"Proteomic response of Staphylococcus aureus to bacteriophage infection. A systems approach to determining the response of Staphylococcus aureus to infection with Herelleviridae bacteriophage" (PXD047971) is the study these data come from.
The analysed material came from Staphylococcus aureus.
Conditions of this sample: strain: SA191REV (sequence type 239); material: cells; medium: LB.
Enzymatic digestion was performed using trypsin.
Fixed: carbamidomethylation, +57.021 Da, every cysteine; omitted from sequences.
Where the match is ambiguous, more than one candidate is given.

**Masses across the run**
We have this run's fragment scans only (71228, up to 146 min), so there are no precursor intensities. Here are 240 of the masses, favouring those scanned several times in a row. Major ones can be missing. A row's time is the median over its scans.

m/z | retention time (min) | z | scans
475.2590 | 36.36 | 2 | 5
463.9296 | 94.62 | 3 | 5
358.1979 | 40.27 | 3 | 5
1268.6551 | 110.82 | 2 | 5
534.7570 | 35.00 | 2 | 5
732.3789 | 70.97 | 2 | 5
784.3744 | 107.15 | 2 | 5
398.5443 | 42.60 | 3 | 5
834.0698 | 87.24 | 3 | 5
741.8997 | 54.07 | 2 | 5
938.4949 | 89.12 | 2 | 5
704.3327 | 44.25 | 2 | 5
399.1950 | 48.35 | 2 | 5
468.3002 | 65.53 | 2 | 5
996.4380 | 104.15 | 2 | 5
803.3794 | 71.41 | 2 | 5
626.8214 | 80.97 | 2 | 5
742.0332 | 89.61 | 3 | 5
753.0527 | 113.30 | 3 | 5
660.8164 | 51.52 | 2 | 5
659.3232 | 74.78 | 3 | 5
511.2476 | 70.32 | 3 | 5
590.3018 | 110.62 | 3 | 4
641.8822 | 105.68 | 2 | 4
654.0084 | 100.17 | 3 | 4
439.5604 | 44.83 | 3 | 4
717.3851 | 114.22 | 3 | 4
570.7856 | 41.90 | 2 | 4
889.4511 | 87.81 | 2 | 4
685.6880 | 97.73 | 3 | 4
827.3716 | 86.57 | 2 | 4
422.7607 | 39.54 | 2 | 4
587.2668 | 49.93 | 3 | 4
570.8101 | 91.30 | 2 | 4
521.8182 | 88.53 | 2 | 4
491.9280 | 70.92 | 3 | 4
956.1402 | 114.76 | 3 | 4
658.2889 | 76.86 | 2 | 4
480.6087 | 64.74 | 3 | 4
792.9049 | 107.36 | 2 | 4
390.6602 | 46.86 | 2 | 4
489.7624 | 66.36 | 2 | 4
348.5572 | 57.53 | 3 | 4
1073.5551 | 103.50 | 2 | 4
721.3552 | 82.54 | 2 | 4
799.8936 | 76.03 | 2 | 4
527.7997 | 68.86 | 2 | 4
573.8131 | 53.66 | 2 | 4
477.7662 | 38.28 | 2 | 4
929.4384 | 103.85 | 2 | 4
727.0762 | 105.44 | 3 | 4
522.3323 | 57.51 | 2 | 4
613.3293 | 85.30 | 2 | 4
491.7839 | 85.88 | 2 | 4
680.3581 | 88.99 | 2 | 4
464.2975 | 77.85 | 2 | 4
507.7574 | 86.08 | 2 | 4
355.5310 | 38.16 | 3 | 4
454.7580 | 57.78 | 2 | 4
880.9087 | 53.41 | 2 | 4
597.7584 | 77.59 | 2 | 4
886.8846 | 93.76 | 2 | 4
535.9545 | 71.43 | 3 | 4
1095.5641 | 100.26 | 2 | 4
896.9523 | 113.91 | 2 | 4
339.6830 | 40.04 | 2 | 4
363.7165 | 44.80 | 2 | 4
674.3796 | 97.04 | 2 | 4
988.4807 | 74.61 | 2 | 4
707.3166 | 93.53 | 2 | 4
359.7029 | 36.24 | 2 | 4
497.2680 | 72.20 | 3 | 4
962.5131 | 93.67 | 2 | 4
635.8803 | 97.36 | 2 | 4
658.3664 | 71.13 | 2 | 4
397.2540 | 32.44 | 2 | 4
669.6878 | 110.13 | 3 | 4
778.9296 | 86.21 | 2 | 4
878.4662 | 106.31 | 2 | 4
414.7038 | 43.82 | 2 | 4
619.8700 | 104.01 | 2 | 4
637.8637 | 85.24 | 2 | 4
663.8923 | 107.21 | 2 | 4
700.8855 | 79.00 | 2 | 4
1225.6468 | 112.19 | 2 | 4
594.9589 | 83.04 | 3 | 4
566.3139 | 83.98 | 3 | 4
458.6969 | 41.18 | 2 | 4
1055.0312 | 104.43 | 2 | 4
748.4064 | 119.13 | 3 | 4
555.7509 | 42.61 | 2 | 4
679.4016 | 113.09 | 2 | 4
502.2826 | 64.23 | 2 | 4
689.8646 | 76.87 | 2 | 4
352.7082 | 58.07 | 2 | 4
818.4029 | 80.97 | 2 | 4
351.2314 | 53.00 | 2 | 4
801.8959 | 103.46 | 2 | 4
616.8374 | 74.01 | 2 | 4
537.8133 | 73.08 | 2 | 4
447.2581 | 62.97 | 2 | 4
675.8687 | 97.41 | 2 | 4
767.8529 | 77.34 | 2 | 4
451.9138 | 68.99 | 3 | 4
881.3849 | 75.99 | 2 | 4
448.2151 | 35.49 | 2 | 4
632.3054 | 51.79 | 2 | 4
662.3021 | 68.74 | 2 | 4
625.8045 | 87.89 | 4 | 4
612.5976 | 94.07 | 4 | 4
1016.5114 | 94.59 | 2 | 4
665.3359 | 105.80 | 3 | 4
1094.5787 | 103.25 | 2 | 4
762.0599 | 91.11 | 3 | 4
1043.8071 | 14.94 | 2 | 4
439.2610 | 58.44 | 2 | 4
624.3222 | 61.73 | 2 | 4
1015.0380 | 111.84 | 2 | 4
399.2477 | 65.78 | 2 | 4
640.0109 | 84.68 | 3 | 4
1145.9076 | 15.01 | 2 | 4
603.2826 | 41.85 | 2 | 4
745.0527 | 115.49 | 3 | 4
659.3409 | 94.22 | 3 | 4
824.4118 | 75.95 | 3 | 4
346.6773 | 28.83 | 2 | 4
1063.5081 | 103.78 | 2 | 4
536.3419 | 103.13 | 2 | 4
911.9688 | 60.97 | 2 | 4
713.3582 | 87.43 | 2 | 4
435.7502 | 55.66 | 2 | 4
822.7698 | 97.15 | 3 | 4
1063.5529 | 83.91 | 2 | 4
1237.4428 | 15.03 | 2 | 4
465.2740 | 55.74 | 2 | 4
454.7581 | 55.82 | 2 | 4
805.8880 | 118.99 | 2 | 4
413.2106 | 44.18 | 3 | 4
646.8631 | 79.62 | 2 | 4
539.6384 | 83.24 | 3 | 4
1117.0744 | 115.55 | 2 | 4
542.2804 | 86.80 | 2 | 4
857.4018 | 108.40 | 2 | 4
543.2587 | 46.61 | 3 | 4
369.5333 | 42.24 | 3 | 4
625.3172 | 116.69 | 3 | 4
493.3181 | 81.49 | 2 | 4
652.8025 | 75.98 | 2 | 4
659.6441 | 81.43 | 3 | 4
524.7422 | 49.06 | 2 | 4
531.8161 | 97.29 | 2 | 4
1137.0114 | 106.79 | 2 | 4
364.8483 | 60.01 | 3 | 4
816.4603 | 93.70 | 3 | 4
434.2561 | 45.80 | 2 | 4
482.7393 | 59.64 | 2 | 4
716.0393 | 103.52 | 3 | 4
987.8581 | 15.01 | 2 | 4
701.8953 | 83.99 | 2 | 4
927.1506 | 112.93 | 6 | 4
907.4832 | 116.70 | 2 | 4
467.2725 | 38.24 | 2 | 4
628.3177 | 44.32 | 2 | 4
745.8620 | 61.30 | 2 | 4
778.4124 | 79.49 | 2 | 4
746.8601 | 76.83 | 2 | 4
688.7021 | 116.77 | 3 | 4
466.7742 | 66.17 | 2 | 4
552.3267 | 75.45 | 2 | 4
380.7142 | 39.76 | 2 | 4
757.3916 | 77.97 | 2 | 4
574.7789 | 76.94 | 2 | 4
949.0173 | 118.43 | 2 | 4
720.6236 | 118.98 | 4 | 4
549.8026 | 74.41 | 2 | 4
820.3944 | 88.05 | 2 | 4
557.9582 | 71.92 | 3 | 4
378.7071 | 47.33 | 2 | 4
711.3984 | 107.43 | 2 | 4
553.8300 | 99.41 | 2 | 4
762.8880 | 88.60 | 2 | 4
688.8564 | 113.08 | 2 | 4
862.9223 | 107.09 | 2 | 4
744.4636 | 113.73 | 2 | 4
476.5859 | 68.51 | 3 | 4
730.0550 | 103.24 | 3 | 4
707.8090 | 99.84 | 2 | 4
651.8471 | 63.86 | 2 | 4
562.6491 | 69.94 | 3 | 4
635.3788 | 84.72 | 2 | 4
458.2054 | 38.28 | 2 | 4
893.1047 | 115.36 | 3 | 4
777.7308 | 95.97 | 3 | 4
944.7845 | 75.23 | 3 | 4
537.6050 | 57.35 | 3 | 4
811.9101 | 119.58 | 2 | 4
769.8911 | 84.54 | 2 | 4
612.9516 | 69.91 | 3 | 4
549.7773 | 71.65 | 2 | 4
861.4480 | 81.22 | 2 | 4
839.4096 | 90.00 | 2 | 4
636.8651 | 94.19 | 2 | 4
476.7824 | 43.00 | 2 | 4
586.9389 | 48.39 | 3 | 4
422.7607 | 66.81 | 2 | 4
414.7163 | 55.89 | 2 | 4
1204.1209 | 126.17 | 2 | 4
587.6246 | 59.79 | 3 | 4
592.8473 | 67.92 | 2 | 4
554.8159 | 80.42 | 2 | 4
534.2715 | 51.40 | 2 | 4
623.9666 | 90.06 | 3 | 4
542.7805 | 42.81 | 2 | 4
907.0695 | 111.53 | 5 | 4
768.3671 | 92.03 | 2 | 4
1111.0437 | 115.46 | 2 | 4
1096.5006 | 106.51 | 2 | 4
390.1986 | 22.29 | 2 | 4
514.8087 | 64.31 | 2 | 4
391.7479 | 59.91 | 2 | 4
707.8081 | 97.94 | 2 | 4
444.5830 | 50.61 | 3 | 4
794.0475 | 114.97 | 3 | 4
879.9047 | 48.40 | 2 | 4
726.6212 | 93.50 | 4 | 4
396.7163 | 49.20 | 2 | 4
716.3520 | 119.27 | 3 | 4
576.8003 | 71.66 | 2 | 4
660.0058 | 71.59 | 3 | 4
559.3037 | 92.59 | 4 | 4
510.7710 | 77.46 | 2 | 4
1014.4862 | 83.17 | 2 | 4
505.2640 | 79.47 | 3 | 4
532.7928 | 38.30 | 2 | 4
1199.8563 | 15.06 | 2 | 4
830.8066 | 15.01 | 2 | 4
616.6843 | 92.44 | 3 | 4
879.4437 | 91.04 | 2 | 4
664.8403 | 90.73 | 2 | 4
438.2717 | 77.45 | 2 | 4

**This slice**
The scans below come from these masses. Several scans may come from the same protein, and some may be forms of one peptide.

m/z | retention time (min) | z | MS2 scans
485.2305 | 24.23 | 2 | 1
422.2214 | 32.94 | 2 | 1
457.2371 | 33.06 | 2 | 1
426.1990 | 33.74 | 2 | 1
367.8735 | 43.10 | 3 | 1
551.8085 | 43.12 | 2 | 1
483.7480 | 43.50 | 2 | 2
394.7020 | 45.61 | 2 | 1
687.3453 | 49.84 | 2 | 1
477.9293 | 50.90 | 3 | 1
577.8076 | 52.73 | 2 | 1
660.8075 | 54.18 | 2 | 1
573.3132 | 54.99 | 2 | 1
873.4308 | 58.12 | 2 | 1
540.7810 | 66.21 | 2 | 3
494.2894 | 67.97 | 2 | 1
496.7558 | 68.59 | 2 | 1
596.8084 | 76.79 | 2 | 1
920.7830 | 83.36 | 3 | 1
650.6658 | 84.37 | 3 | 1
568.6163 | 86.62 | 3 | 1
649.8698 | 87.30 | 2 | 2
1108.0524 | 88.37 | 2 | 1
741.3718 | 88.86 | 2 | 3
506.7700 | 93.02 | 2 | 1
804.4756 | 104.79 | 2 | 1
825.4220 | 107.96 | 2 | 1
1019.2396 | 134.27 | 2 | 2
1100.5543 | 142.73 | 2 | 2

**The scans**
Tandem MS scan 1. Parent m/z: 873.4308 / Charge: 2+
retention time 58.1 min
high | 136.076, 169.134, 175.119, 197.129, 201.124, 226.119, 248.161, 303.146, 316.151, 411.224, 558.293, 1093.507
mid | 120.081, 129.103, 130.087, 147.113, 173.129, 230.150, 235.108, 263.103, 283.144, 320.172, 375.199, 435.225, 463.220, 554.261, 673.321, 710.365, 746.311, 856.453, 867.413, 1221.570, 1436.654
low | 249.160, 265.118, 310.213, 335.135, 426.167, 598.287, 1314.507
Proposed sequence: PVISQQPEGYTSHFR (0.85)
From: Sucrose-6-phosphate hydrolase (D7S40_12380, A0A641A664)
Peak annotations:
  175.12 y1
  867.41 y7
  1093.51 y9
  1221.57 y10
  1436.65 y12
  197.13 b2
  310.21 b3
  169.13 a2
  120.08 immonium F
  136.08 immonium Y

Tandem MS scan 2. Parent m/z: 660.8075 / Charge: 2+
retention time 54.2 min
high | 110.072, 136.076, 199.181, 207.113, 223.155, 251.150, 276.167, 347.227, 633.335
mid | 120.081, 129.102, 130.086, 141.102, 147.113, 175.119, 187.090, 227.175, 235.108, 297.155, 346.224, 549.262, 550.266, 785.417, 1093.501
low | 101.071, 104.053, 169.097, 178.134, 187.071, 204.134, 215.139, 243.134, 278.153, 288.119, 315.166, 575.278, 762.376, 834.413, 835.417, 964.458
Proposed sequence: MMPAQEPPYTR (0.90)
From: Alpha-acetolactate decarboxylase (SAV2206, A0A0H3JT28)
Peak annotations:
  175.12 y1
  276.17 y2
  633.34 y5
  762.38 y6
  297.16 internal PAQ
  101.07 immonium Q
  104.05 immonium M
  136.08 immonium Y

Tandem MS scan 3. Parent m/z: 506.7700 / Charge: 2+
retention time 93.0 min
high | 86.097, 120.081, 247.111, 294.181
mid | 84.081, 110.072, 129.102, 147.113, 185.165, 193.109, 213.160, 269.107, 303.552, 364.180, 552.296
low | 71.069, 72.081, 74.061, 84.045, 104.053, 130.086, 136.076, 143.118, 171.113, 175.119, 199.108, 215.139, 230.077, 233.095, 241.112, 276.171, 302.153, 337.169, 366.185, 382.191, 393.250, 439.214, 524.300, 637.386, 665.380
Proposed sequence: HMLGLLTPM (0.99)
From: ABC transporter ATP-binding protein (ecsA_1, A0A8G2HXZ9)
Peak annotations:
  247.11 y2
  269.11 b2
  382.19 b3
  439.21 b4
  552.30 b5
  665.38 b6
  364.18 b3-H2O
  241.11 a2
  524.30 a5
  637.39 a6
  143.12 internal LG-CO
  171.11 internal LG
  199.11 internal TP
  215.14 internal LT
  302.15 internal MLG
  74.06 immonium T
  86.10 immonium L/I
  104.05 immonium M
  110.07 immonium H

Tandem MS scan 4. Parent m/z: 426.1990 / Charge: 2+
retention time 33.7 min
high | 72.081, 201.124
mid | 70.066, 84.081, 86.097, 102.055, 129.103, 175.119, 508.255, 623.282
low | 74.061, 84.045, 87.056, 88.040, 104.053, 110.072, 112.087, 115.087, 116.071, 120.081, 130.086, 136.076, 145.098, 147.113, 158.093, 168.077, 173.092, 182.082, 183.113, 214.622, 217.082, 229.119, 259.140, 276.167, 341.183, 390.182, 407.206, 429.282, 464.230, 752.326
Proposed sequence: VEDTMTR (0.98)
From: Threonine/serine exporter ThrE family protein (G0X96_08245, A0A6G4J256)
Peak annotations:
  175.12 y1
  276.17 y2
  407.21 y3
  508.26 y4
  623.28 y5
  752.33 y6
  229.12 b2
  158.09 y1-NH3
  259.14 y2-NH3
  390.18 y3-NH3
  201.12 a2
  217.08 internal DT
  72.08 immonium V
  74.06 immonium T
  84.05 immonium E-H2O
  88.04 immonium D
  102.06 immonium E
  104.05 immonium M
  112.09 immonium R-NH3

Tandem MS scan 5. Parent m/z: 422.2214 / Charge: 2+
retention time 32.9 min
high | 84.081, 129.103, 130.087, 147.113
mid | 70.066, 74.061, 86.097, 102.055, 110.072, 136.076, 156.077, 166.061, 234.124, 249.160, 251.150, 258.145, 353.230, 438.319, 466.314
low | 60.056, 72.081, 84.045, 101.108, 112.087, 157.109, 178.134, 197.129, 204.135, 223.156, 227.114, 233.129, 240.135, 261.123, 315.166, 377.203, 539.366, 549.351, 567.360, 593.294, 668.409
Proposed sequence: LHPYEGK (0.90)
From: Sucrose-6-phosphate hydrolase (D7S40_12380, A0A641A664)
Peak annotations:
  147.11 y1
  204.14 y2
  593.29 y5
  251.15 b2
  129.10 y1-H2O
  130.09 y1-NH3
  315.17 y3-H2O
  223.16 a2
  70.07 immonium P
  84.05 immonium E-H2O
  84.08 immonium K-NH3
  86.10 immonium L/I
  101.11 immonium K
  102.06 immonium E
  110.07 immonium H
  136.08 immonium Y
Likely also present: RPVITEK (2+), giving b3 353.23, y3 377.20, b4 466.31, b5 567.36

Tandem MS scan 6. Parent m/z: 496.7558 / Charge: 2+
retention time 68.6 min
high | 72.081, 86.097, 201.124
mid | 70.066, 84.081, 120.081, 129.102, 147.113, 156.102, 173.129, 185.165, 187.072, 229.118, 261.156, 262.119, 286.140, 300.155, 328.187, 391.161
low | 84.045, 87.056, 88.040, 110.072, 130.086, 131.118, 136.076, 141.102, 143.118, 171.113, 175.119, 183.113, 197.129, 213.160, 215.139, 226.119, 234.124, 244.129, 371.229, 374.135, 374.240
Proposed sequence: DINFELNK (0.95)
From: ABC transporter ATP-binding protein (ecsA_1, A0A8G2HXZ9)
Peak annotations:
  147.11 y1
  261.16 y2
  374.24 y3
  229.12 b2
  129.10 y1-H2O
  130.09 y1-NH3
  244.13 y2-NH3
  88.04 a1
  201.12 a2
  234.12 internal NF-CO
  262.12 internal NF
  391.16 internal NFE
  84.05 immonium E-H2O
  84.08 immonium K-NH3
  86.10 immonium L/I
  87.06 immonium N
  120.08 immonium F

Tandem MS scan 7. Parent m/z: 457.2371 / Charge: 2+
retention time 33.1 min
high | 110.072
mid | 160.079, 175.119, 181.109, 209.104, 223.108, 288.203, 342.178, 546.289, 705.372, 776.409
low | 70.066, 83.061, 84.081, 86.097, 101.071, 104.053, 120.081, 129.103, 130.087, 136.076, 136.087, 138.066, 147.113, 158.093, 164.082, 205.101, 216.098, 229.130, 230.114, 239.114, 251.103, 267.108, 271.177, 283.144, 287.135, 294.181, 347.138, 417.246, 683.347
Proposed sequence: HASQMIAR (0.90)
From: Sucrose-6-phosphate hydrolase (D7S40_12380, A0A641A664)
Peak annotations:
  175.12 y1
  705.37 y6
  776.41 y7
  209.10 b2
  158.09 y1-NH3
  229.13 y2-NH3
  181.11 a2
  216.10 internal SQ
  287.14 internal ASQ
  347.14 internal SQM
  86.10 immonium L/I
  101.07 immonium Q
  104.05 immonium M
  110.07 immonium H

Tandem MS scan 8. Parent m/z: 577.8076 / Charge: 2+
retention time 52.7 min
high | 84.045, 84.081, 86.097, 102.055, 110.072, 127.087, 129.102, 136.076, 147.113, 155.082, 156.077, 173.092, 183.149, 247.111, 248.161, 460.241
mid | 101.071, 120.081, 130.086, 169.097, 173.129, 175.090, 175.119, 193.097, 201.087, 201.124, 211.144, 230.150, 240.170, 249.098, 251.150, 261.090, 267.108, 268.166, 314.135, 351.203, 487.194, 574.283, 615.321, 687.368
Proposed sequence: AEGPILNPDTK (0.99)
From: Sucrose-6-phosphate hydrolase (D7S40_12380, A0A641A664)
Peak annotations:
  147.11 y1
  248.16 y2
  460.24 y4
  574.28 y5
  687.37 y6
  201.09 b2
  129.10 y1-H2O
  130.09 y1-NH3
  230.15 y2-H2O
  173.09 a2
  268.17 internal GPI
  314.14 internal PDT
  84.05 immonium E-H2O
  84.08 immonium K-NH3
  86.10 immonium L/I
  102.06 immonium E

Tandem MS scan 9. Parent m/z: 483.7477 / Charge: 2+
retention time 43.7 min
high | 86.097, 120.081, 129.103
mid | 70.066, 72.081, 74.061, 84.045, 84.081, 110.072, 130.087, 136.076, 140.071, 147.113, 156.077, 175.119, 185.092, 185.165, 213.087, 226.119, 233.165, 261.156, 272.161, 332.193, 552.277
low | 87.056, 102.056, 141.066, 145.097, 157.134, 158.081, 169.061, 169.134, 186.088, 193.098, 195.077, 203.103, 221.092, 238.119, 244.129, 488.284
Proposed sequence: ETALGYANK (0.99)
From: Sucrose-6-phosphate hydrolase (D7S40_12380, A0A641A664)
Peak annotations:
  147.11 y1
  261.16 y2
  332.19 y3
  552.28 y5
  129.10 y1-H2O
  130.09 y1-NH3
  244.13 y2-NH3
  213.09 b2-H2O
  102.06 a1
  203.10 a2
  74.06 immonium T
  84.05 immonium E-H2O
  84.08 immonium K-NH3
  86.10 immonium L/I
  87.06 immonium N
  136.08 immonium Y

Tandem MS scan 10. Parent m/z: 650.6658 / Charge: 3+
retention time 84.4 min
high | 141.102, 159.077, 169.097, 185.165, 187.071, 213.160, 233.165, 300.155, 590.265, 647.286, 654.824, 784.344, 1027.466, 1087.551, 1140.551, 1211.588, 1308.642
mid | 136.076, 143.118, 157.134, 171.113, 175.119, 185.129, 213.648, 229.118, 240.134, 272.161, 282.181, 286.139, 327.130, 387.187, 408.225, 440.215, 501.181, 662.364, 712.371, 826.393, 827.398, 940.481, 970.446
Proposed sequence: none found

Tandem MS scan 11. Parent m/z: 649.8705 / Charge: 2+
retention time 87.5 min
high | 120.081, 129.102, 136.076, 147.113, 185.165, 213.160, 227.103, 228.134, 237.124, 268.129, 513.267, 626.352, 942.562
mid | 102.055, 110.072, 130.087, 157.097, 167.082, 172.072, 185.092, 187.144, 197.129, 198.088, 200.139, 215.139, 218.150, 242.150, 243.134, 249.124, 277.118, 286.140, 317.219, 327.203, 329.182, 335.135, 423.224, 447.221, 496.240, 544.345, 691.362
Proposed sequence: GEIVGLIGLN[+0.9840]GAGK (0.25); alternatively LTNETIAQPIAK (0.20)
More than one peptide fits the precursor and some of the fragments.
From: ABC transporter ATP-binding protein (ecsA_1, A0A8G2HXZ9), if the peptide is right
Peak annotations, taking the likeliest candidate:
  147.11 y1
  447.22 y5
  129.10 y1-H2O
  130.09 y1-NH3
  102.06 immonium E

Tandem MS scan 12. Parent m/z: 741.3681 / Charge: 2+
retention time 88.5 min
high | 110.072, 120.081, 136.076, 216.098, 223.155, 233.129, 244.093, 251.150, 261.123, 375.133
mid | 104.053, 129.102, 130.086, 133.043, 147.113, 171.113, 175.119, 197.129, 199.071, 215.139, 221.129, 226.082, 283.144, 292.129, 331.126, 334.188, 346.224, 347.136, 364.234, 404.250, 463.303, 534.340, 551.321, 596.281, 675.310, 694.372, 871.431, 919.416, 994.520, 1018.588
Proposed sequence: NEMLSENLFSAVK (0.99)
From: a variant or close relative of Alpha-acetolactate decarboxylase (SAV2206, A0A0H3JT28)
Peak annotations:
  147.11 y1
  404.25 y4
  551.32 y5
  994.52 y9
  244.09 b2
  375.13 b3
  129.10 y1-H2O
  130.09 y1-NH3
  226.08 b2-H2O
  216.10 a2
  347.14 a3
  331.13 internal SEN
  104.05 immonium M
  120.08 immonium F
Likely also present: HIIVACEGNPYVPVHFDASV (3+), giving b2 251.15, b3 364.23, b4 463.30, b5 534.34, y6 675.31, b6 694.37, y8 871.43

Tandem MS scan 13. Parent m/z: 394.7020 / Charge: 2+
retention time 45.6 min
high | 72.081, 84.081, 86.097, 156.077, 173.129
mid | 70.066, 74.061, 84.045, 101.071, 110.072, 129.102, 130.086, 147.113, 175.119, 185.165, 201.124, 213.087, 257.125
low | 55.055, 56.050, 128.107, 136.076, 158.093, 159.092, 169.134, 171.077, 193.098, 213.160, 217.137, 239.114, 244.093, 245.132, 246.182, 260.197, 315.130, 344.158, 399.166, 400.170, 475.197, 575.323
Proposed sequence: TVLMSTH (0.98)
From: ABC transporter ATP-binding protein (ecsA_1, A0A8G2HXZ9)
Peak annotations:
  156.08 y1
  257.13 y2
  344.16 y3
  475.20 y4
  201.12 b2
  239.11 y2-H2O
  74.06 a1
  173.13 a2
  185.17 internal VL-CO
  213.16 internal VL
  217.14 internal LM-CO
  245.13 internal LM
  72.08 immonium V
  86.10 immonium L/I
  110.07 immonium H

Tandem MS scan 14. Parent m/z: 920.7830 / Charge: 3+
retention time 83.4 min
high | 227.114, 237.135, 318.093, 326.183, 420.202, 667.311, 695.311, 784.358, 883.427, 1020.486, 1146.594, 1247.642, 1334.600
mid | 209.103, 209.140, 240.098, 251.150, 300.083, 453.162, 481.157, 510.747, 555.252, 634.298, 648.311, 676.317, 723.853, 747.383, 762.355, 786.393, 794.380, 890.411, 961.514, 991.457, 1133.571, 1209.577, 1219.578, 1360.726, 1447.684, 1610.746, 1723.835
Proposed sequence: QQTGLHNQTLDDIYIHVTQGGDVHA (0.90)
From: ABC transporter ATP-binding protein (ecsA_1, A0A8G2HXZ9)
Peak annotations:
  227.11 y2
  326.18 y3
  555.25 y6
  784.36 y8
  883.43 y9
  1020.49 y10
  510.75 y10²⁺
  1133.57 y11
  676.32 b12²⁺
  209.10 y2-H2O
  240.10 b2-NH3
  648.31 b6-NH3
  762.36 b7-NH3
  890.41 b8-NH3
  991.46 b9-NH3
  1219.58 b11-NH3
  1334.60 b12-NH3
  667.31 b12-H2O²⁺
  1447.68 b13-NH3
  723.85 b13-H2O²⁺
  1610.75 b14-NH3
  1723.84 b15-NH3
  1209.58 b22-NH3²⁺
  209.14 internal HV-CO
  237.14 internal HV
  251.15 internal LH

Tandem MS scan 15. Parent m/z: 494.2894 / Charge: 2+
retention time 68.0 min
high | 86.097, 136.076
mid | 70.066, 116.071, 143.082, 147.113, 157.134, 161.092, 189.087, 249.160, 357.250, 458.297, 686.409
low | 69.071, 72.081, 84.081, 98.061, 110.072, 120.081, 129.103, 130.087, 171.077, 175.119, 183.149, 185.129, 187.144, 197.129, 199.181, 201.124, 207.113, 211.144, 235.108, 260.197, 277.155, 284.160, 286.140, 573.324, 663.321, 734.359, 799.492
Proposed sequence: STILDTPLK (0.99)
From: Sucrose-6-phosphate hydrolase (D7S40_12380, A0A641A664)
Peak annotations:
  147.11 y1
  260.20 y2
  357.25 y3
  458.30 y4
  573.32 y5
  686.41 y6
  799.49 y7
  189.09 b2
  129.10 y1-H2O
  130.09 y1-NH3
  171.08 b2-H2O
  284.16 b3-H2O
  161.09 a2
  183.15 internal PL-CO
  211.14 internal PL
  70.07 immonium P
  84.08 immonium K-NH3
  86.10 immonium L/I

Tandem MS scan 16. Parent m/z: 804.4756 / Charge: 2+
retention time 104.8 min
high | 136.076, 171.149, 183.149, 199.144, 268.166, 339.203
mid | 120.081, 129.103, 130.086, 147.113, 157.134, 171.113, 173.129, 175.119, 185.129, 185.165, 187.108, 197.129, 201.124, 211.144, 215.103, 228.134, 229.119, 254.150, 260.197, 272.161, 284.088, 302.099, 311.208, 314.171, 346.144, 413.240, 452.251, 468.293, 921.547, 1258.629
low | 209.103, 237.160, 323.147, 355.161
Proposed sequence: LASLSTIGILSVAAYK at M+1 (0.85)
From: DoxX family protein (CV021_10920, A0A380DZ16)
Peak annotations:
  147.11 y1
  452.25 y4
  921.55 y9
  185.13 b2
  272.16 b3
  129.10 y1-H2O
  130.09 y1-NH3
  254.15 b3-H2O
  157.13 a2
  136.08 immonium Y

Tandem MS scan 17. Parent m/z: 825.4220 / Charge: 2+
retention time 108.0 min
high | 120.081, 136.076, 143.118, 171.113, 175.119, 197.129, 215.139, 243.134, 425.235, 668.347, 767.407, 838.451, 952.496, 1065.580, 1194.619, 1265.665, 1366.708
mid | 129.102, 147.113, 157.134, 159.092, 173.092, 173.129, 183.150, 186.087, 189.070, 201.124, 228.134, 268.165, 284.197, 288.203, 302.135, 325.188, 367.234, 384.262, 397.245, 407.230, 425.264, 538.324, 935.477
Proposed sequence: GMIELFEHTFGLQK (0.60)
From: DoxX family protein (CV021_10920, A0A380DZ16), if the peptide is right
Peak annotations:
  147.11 y1
  189.07 b2
  129.10 y1-H2O
  120.08 immonium F

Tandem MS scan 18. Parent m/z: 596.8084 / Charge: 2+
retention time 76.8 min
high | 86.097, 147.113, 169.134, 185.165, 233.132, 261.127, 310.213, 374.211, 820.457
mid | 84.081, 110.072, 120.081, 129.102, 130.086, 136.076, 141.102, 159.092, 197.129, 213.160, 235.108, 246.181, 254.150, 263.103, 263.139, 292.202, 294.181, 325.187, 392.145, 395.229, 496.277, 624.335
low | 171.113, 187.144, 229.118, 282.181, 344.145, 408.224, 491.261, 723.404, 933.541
Proposed sequence: VLDFEVEDVK (0.45)
From: Alpha-acetolactate decarboxylase (SAV2206, A0A0H3JT28), if the peptide is right
Peak annotations:
  147.11 y1
  246.18 y2
  213.16 b2
  129.10 y1-H2O
  130.09 y1-NH3
  185.17 a2
  344.15 internal VED
  392.15 internal DFE
  84.08 immonium K-NH3
  86.10 immonium L/I
  120.08 immonium F

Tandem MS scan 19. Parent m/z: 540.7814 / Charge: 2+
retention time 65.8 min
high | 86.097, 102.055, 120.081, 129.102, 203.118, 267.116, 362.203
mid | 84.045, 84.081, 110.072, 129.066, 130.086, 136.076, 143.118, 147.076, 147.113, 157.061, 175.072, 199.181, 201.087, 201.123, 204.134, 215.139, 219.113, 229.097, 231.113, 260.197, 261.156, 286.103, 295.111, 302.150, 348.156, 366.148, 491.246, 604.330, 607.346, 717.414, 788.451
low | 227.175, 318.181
Proposed sequence: SSEAVFAEIK (0.90)
From: Alpha-acetolactate decarboxylase (SAV2206, A0A0H3JT28)
Peak annotations:
  147.11 y1
  260.20 y2
  607.35 y5
  175.07 b2
  129.10 y1-H2O
  130.09 y1-NH3
  157.06 b2-H2O
  286.10 b3-H2O
  147.08 a2
  318.18 internal AVF
  348.16 internal FAE
  84.05 immonium E-H2O
  84.08 immonium K-NH3
  86.10 immonium L/I
  102.06 immonium E
  120.08 immonium F
Likely also present: M[+15.9949]FAIIETGGK (2+), giving y2 204.13, y3 261.16, b2 295.11, y4 362.20, b3 366.15, y5 491.25, y6 604.33, y7 717.41, y8 788.45

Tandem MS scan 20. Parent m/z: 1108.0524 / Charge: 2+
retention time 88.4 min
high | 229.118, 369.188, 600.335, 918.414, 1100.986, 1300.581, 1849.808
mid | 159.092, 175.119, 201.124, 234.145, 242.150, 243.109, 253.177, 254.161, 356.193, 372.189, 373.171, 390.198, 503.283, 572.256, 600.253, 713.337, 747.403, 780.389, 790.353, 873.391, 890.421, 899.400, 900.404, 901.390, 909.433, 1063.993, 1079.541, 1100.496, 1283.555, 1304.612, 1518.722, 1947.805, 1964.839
Proposed sequence: VEIQNIETFEQHFPIQDK (0.90)
From: Alpha-acetolactate decarboxylase (SAV2206, A0A0H3JT28)
Peak annotations:
  390.20 y3
  503.28 y4
  600.34 y5
  747.40 y6
  1518.72 y12
  229.12 b2
  372.19 y3-H2O
  373.17 y3-NH3
  201.12 a2
  356.19 internal IQN

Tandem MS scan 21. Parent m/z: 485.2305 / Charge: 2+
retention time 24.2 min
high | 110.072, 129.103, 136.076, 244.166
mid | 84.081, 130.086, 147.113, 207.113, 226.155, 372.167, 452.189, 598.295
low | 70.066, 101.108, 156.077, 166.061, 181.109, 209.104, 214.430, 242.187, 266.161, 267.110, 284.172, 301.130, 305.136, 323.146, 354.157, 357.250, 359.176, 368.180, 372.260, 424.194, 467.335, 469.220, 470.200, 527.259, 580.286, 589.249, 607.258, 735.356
Proposed sequence: AYHANEHK (0.99)
From: Alpha-acetolactate decarboxylase (SAV2206, A0A0H3JT28)
Peak annotations:
  147.11 y1
  284.17 y2
  527.26 y4
  598.30 y5
  735.36 y6
  368.18 y6²⁺
  372.17 b3
  129.10 y1-H2O
  130.09 y1-NH3
  266.16 y2-H2O
  580.29 y5-H2O
  359.18 y6-H2O²⁺
  354.16 b3-H2O
  207.11 a2
  181.11 internal HA-CO
  209.10 internal HA
  267.11 internal EH
  301.13 internal YH
  323.15 internal HAN
  452.19 internal HANE
  84.08 immonium K-NH3
  101.11 immonium K
  110.07 immonium H
  136.08 immonium Y

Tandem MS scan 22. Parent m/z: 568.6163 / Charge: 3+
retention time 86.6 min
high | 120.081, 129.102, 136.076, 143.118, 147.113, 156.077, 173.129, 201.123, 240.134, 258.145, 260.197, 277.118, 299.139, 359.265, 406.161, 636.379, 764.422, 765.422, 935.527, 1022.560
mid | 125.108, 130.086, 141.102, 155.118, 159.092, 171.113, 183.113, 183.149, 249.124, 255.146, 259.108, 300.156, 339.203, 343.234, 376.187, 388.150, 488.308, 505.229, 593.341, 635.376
Proposed sequence: YYVSHQWFPLGAVH (0.55); alternatively FTVTNGTNQDEHVIK at M+1 (0.10)
More than one peptide fits the precursor and some of the fragments.
From: Sucrose-6-phosphate hydrolase (D7S40_12380, A0A641A664), if the peptide is right
Peak annotations, taking the likeliest candidate:
  156.08 y1
  255.15 y2
  593.34 y6
  299.14 a2
  339.20 internal PLGA
  120.08 immonium F
  136.08 immonium Y
  159.09 immonium W

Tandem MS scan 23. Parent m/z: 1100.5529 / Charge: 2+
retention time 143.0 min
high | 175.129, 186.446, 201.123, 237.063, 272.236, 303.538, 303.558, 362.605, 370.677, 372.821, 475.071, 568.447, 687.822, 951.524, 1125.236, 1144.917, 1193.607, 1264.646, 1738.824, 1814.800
Proposed sequence: not identified

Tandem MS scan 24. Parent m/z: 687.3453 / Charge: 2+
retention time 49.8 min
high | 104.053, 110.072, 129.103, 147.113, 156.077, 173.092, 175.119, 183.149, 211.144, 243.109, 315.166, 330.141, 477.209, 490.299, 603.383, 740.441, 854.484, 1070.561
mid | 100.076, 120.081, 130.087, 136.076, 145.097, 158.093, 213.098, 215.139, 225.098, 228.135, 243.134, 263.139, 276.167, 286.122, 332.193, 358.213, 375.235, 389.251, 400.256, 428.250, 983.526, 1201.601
Proposed sequence: ATMSENHLTLTR (0.99)
From: N-acetyltransferase (BN1321_430076, A0A0U1MUA5)
Peak annotations:
  175.12 y1
  276.17 y2
  389.25 y3
  490.30 y4
  603.38 y5
  740.44 y6
  854.48 y7
  983.53 y8
  1070.56 y9
  1201.60 y10
  173.09 b2
  158.09 y1-NH3
  286.12 b3-H2O
  145.10 a2
  215.14 internal LT
  104.05 immonium M
  110.07 immonium H

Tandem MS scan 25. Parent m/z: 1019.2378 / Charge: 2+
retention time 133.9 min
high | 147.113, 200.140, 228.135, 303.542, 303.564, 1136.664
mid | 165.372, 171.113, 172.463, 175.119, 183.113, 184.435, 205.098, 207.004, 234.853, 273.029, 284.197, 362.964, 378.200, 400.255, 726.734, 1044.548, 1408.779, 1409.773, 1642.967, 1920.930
Proposed sequence: no confident match

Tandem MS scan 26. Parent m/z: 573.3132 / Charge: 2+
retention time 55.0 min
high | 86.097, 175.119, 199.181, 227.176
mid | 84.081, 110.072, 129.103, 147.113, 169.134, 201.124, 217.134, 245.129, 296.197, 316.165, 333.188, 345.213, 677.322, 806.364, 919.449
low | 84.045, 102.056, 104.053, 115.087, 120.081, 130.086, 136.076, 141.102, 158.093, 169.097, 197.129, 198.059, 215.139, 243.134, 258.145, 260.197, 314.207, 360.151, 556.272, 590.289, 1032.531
Proposed sequence: ILLESGAEGTR (0.99)
From: Threonine/serine exporter ThrE family protein (G0X96_08245, A0A6G4J256)
Peak annotations:
  175.12 y1
  333.19 y3
  590.29 y6
  677.32 y7
  806.36 y8
  919.45 y9
  1032.53 y10
  227.18 b2
  158.09 y1-NH3
  316.17 y3-NH3
  199.18 a2
  215.14 internal LE-CO
  243.13 internal LE
  84.05 immonium E-H2O
  86.10 immonium L/I
  102.06 immonium E

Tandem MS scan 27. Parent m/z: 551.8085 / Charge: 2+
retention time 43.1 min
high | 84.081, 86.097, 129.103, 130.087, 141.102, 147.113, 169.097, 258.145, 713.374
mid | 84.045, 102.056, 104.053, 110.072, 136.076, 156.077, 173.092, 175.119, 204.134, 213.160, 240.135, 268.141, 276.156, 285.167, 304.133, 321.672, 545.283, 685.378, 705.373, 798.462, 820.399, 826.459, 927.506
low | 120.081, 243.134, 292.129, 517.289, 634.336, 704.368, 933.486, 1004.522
Proposed sequence: QRPYPALEK at M+1 (0.99)
From: Sucrose-6-phosphate hydrolase (D7S40_12380, A0A641A664)
Peak annotations:
  147.11 y1
  276.16 y2
  285.17 b2
  545.28 b4
  321.67 b5²⁺
  713.37 b6
  826.46 b7
  129.10 y1-H2O
  130.09 y1-NH3
  258.15 y2-H2O
  268.14 b2-NH3
  517.29 a4
  685.38 a6
  798.46 a7
  84.05 immonium E-H2O
  84.08 immonium K-NH3
  86.10 immonium L/I
  102.06 immonium E
  136.08 immonium Y

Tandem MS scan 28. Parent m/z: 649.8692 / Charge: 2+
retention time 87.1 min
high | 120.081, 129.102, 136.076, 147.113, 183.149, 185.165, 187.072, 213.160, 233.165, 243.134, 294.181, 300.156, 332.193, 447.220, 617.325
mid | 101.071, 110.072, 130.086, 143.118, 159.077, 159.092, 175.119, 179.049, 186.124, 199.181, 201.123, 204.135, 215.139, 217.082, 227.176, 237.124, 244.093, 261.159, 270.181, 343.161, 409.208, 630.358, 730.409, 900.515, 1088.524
Proposed sequence: GEIVGLIGLN[+0.9840]GAGK (0.99)
From: ABC transporter ATP-binding protein (ecsA_1, A0A8G2HXZ9)
Peak annotations:
  147.11 y1
  204.14 y2
  332.19 y4
  447.22 y5
  617.33 y7
  730.41 y8
  900.52 y10
  187.07 b2
  300.16 b3
  129.10 y1-H2O
  130.09 y1-NH3
  186.12 y2-H2O
  159.08 a2
  244.09 internal N[+0.9840]GA
  270.18 internal IVG
  343.16 internal GLN[+0.9840]G

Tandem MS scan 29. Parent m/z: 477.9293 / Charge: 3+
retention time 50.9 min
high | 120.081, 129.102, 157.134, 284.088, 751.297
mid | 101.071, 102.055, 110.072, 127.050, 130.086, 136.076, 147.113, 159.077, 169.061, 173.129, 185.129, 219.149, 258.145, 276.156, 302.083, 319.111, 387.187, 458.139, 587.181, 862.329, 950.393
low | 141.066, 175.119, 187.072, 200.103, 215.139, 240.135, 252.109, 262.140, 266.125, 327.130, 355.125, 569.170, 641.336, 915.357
Proposed sequence: HQPTTLIEISHR (0.60)
From: Uncharacterized HTH-type transcriptional regulator SAV2265 (SAV2265, P62086), if the peptide is right
Peak annotations:
  175.12 y1
  641.34 y5
  266.13 b2
  101.07 immonium Q
  102.06 immonium E
  110.07 immonium H

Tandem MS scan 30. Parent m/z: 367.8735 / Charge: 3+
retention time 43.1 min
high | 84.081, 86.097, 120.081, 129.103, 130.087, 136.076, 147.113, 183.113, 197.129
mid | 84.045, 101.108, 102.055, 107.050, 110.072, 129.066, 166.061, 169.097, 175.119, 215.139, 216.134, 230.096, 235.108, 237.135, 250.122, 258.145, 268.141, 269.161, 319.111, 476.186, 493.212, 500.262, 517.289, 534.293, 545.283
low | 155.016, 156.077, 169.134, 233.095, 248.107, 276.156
Proposed sequence: QRPYPALEK (0.90)
From: Sucrose-6-phosphate hydrolase (D7S40_12380, A0A641A664)
Peak annotations:
  147.11 y1
  276.16 y2
  545.28 b4
  129.10 y1-H2O
  130.09 y1-NH3
  258.15 y2-H2O
  268.14 b2-NH3
  517.29 a4
  84.05 immonium E-H2O
  84.08 immonium K-NH3
  86.10 immonium L/I
  101.11 immonium K
  102.06 immonium E
  136.08 immonium Y

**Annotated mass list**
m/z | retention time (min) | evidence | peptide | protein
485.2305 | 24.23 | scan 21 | AYHANEHK | Alpha-acetolactate decarboxylase (A0A0H3JT28)
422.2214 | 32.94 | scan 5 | LHPYEGK | Sucrose-6-phosphate hydrolase (A0A641A664)
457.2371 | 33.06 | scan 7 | HASQMIAR | Sucrose-6-phosphate hydrolase (A0A641A664)
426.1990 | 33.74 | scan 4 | VEDTMTR | Threonine/serine exporter ThrE family protein (A0A6G4J256)
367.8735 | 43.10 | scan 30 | QRPYPALEK | Sucrose-6-phosphate hydrolase (A0A641A664)
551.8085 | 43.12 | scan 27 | QRPYPALEK at M+1 | Sucrose-6-phosphate hydrolase (A0A641A664)
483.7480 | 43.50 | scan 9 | ETALGYANK | Sucrose-6-phosphate hydrolase (A0A641A664)
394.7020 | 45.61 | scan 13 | TVLMSTH | ABC transporter ATP-binding protein (A0A8G2HXZ9)
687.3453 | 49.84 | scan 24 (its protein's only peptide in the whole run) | ATMSENHLTLTR | N-acetyltransferase (A0A0U1MUA5) (rests on one peptide)
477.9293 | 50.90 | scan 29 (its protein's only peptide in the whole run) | HQPTTLIEISHR (uncertain) | SAV2265, if the peptide is right (rests on one peptide)
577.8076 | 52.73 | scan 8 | AEGPILNPDTK | Sucrose-6-phosphate hydrolase (A0A641A664)
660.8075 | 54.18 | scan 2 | MMPAQEPPYTR | Alpha-acetolactate decarboxylase (A0A0H3JT28)
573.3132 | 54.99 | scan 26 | ILLESGAEGTR | Threonine/serine exporter ThrE family protein (A0A6G4J256)
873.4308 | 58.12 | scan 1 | PVISQQPEGYTSHFR | Sucrose-6-phosphate hydrolase (A0A641A664)
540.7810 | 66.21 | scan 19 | SSEAVFAEIK | Alpha-acetolactate decarboxylase (A0A0H3JT28)
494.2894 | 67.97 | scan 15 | STILDTPLK | Sucrose-6-phosphate hydrolase (A0A641A664)
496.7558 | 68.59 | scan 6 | DINFELNK | ABC transporter ATP-binding protein (A0A8G2HXZ9)
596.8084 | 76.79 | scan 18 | VLDFEVEDVK (only a guess) | Alpha-acetolactate decarboxylase (A0A0H3JT28), if the peptide is right
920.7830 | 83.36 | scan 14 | QQTGLHNQTLDDIYIHVTQGGDVHA | ABC transporter ATP-binding protein (A0A8G2HXZ9)
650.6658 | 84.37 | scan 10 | unknown | -
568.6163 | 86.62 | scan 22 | YYVSHQWFPLGAVH (uncertain) | Sucrose-6-phosphate hydrolase (A0A641A664), if the peptide is right
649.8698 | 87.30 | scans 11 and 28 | GEIVGLIGLN[+0.9840]GAGK | ABC transporter ATP-binding protein (A0A8G2HXZ9)
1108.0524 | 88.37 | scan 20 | VEIQNIETFEQHFPIQDK | Alpha-acetolactate decarboxylase (A0A0H3JT28)
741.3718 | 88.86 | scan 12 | NEMLSENLFSAVK | a variant or close relative of Alpha-acetolactate decarboxylase (A0A0H3JT28)
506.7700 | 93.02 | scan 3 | HMLGLLTPM | ABC transporter ATP-binding protein (A0A8G2HXZ9)
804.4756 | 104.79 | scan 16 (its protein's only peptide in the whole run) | LASLSTIGILSVAAYK at M+1 | DoxX family protein (A0A380DZ16) (rests on one peptide)
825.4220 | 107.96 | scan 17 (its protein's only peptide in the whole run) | GMIELFEHTFGLQK (uncertain) | DoxX family protein (A0A380DZ16), if the peptide is right (rests on one peptide)
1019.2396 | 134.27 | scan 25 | unknown | -
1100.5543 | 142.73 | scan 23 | unknown | -

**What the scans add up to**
- Scans 1, 5, 7, 8, 9, 15, 27 and 30: 7 peptides of Sucrose-6-phosphate hydrolase (D7S40_12380, A0A641A664). These scans cover residues 90-100, 134-141, 154-168, 336-344, 350-358, 363-369 and 428-436 of its 494 residues. Scan 22 may belong here too.
- Scans 2, 12, 19, 20 and 21: 5 peptides of Alpha-acetolactate decarboxylase (SAV2206, A0A0H3JT28) or of its close relatives. Scan 18 may belong here too.
- Scans 3, 6, 13, 14 and 28: 5 peptides of ABC transporter ATP-binding protein (ecsA_1, A0A8G2HXZ9). These scans cover residues 20-41, 47-55, 185-191 and 222-246 of its 246 residues. Scan 11 may belong here too.
- Scans 4 and 26: 2 peptides of Threonine/serine exporter ThrE family protein (G0X96_08245, A0A6G4J256). These scans cover residues 24-41 of its 254 residues.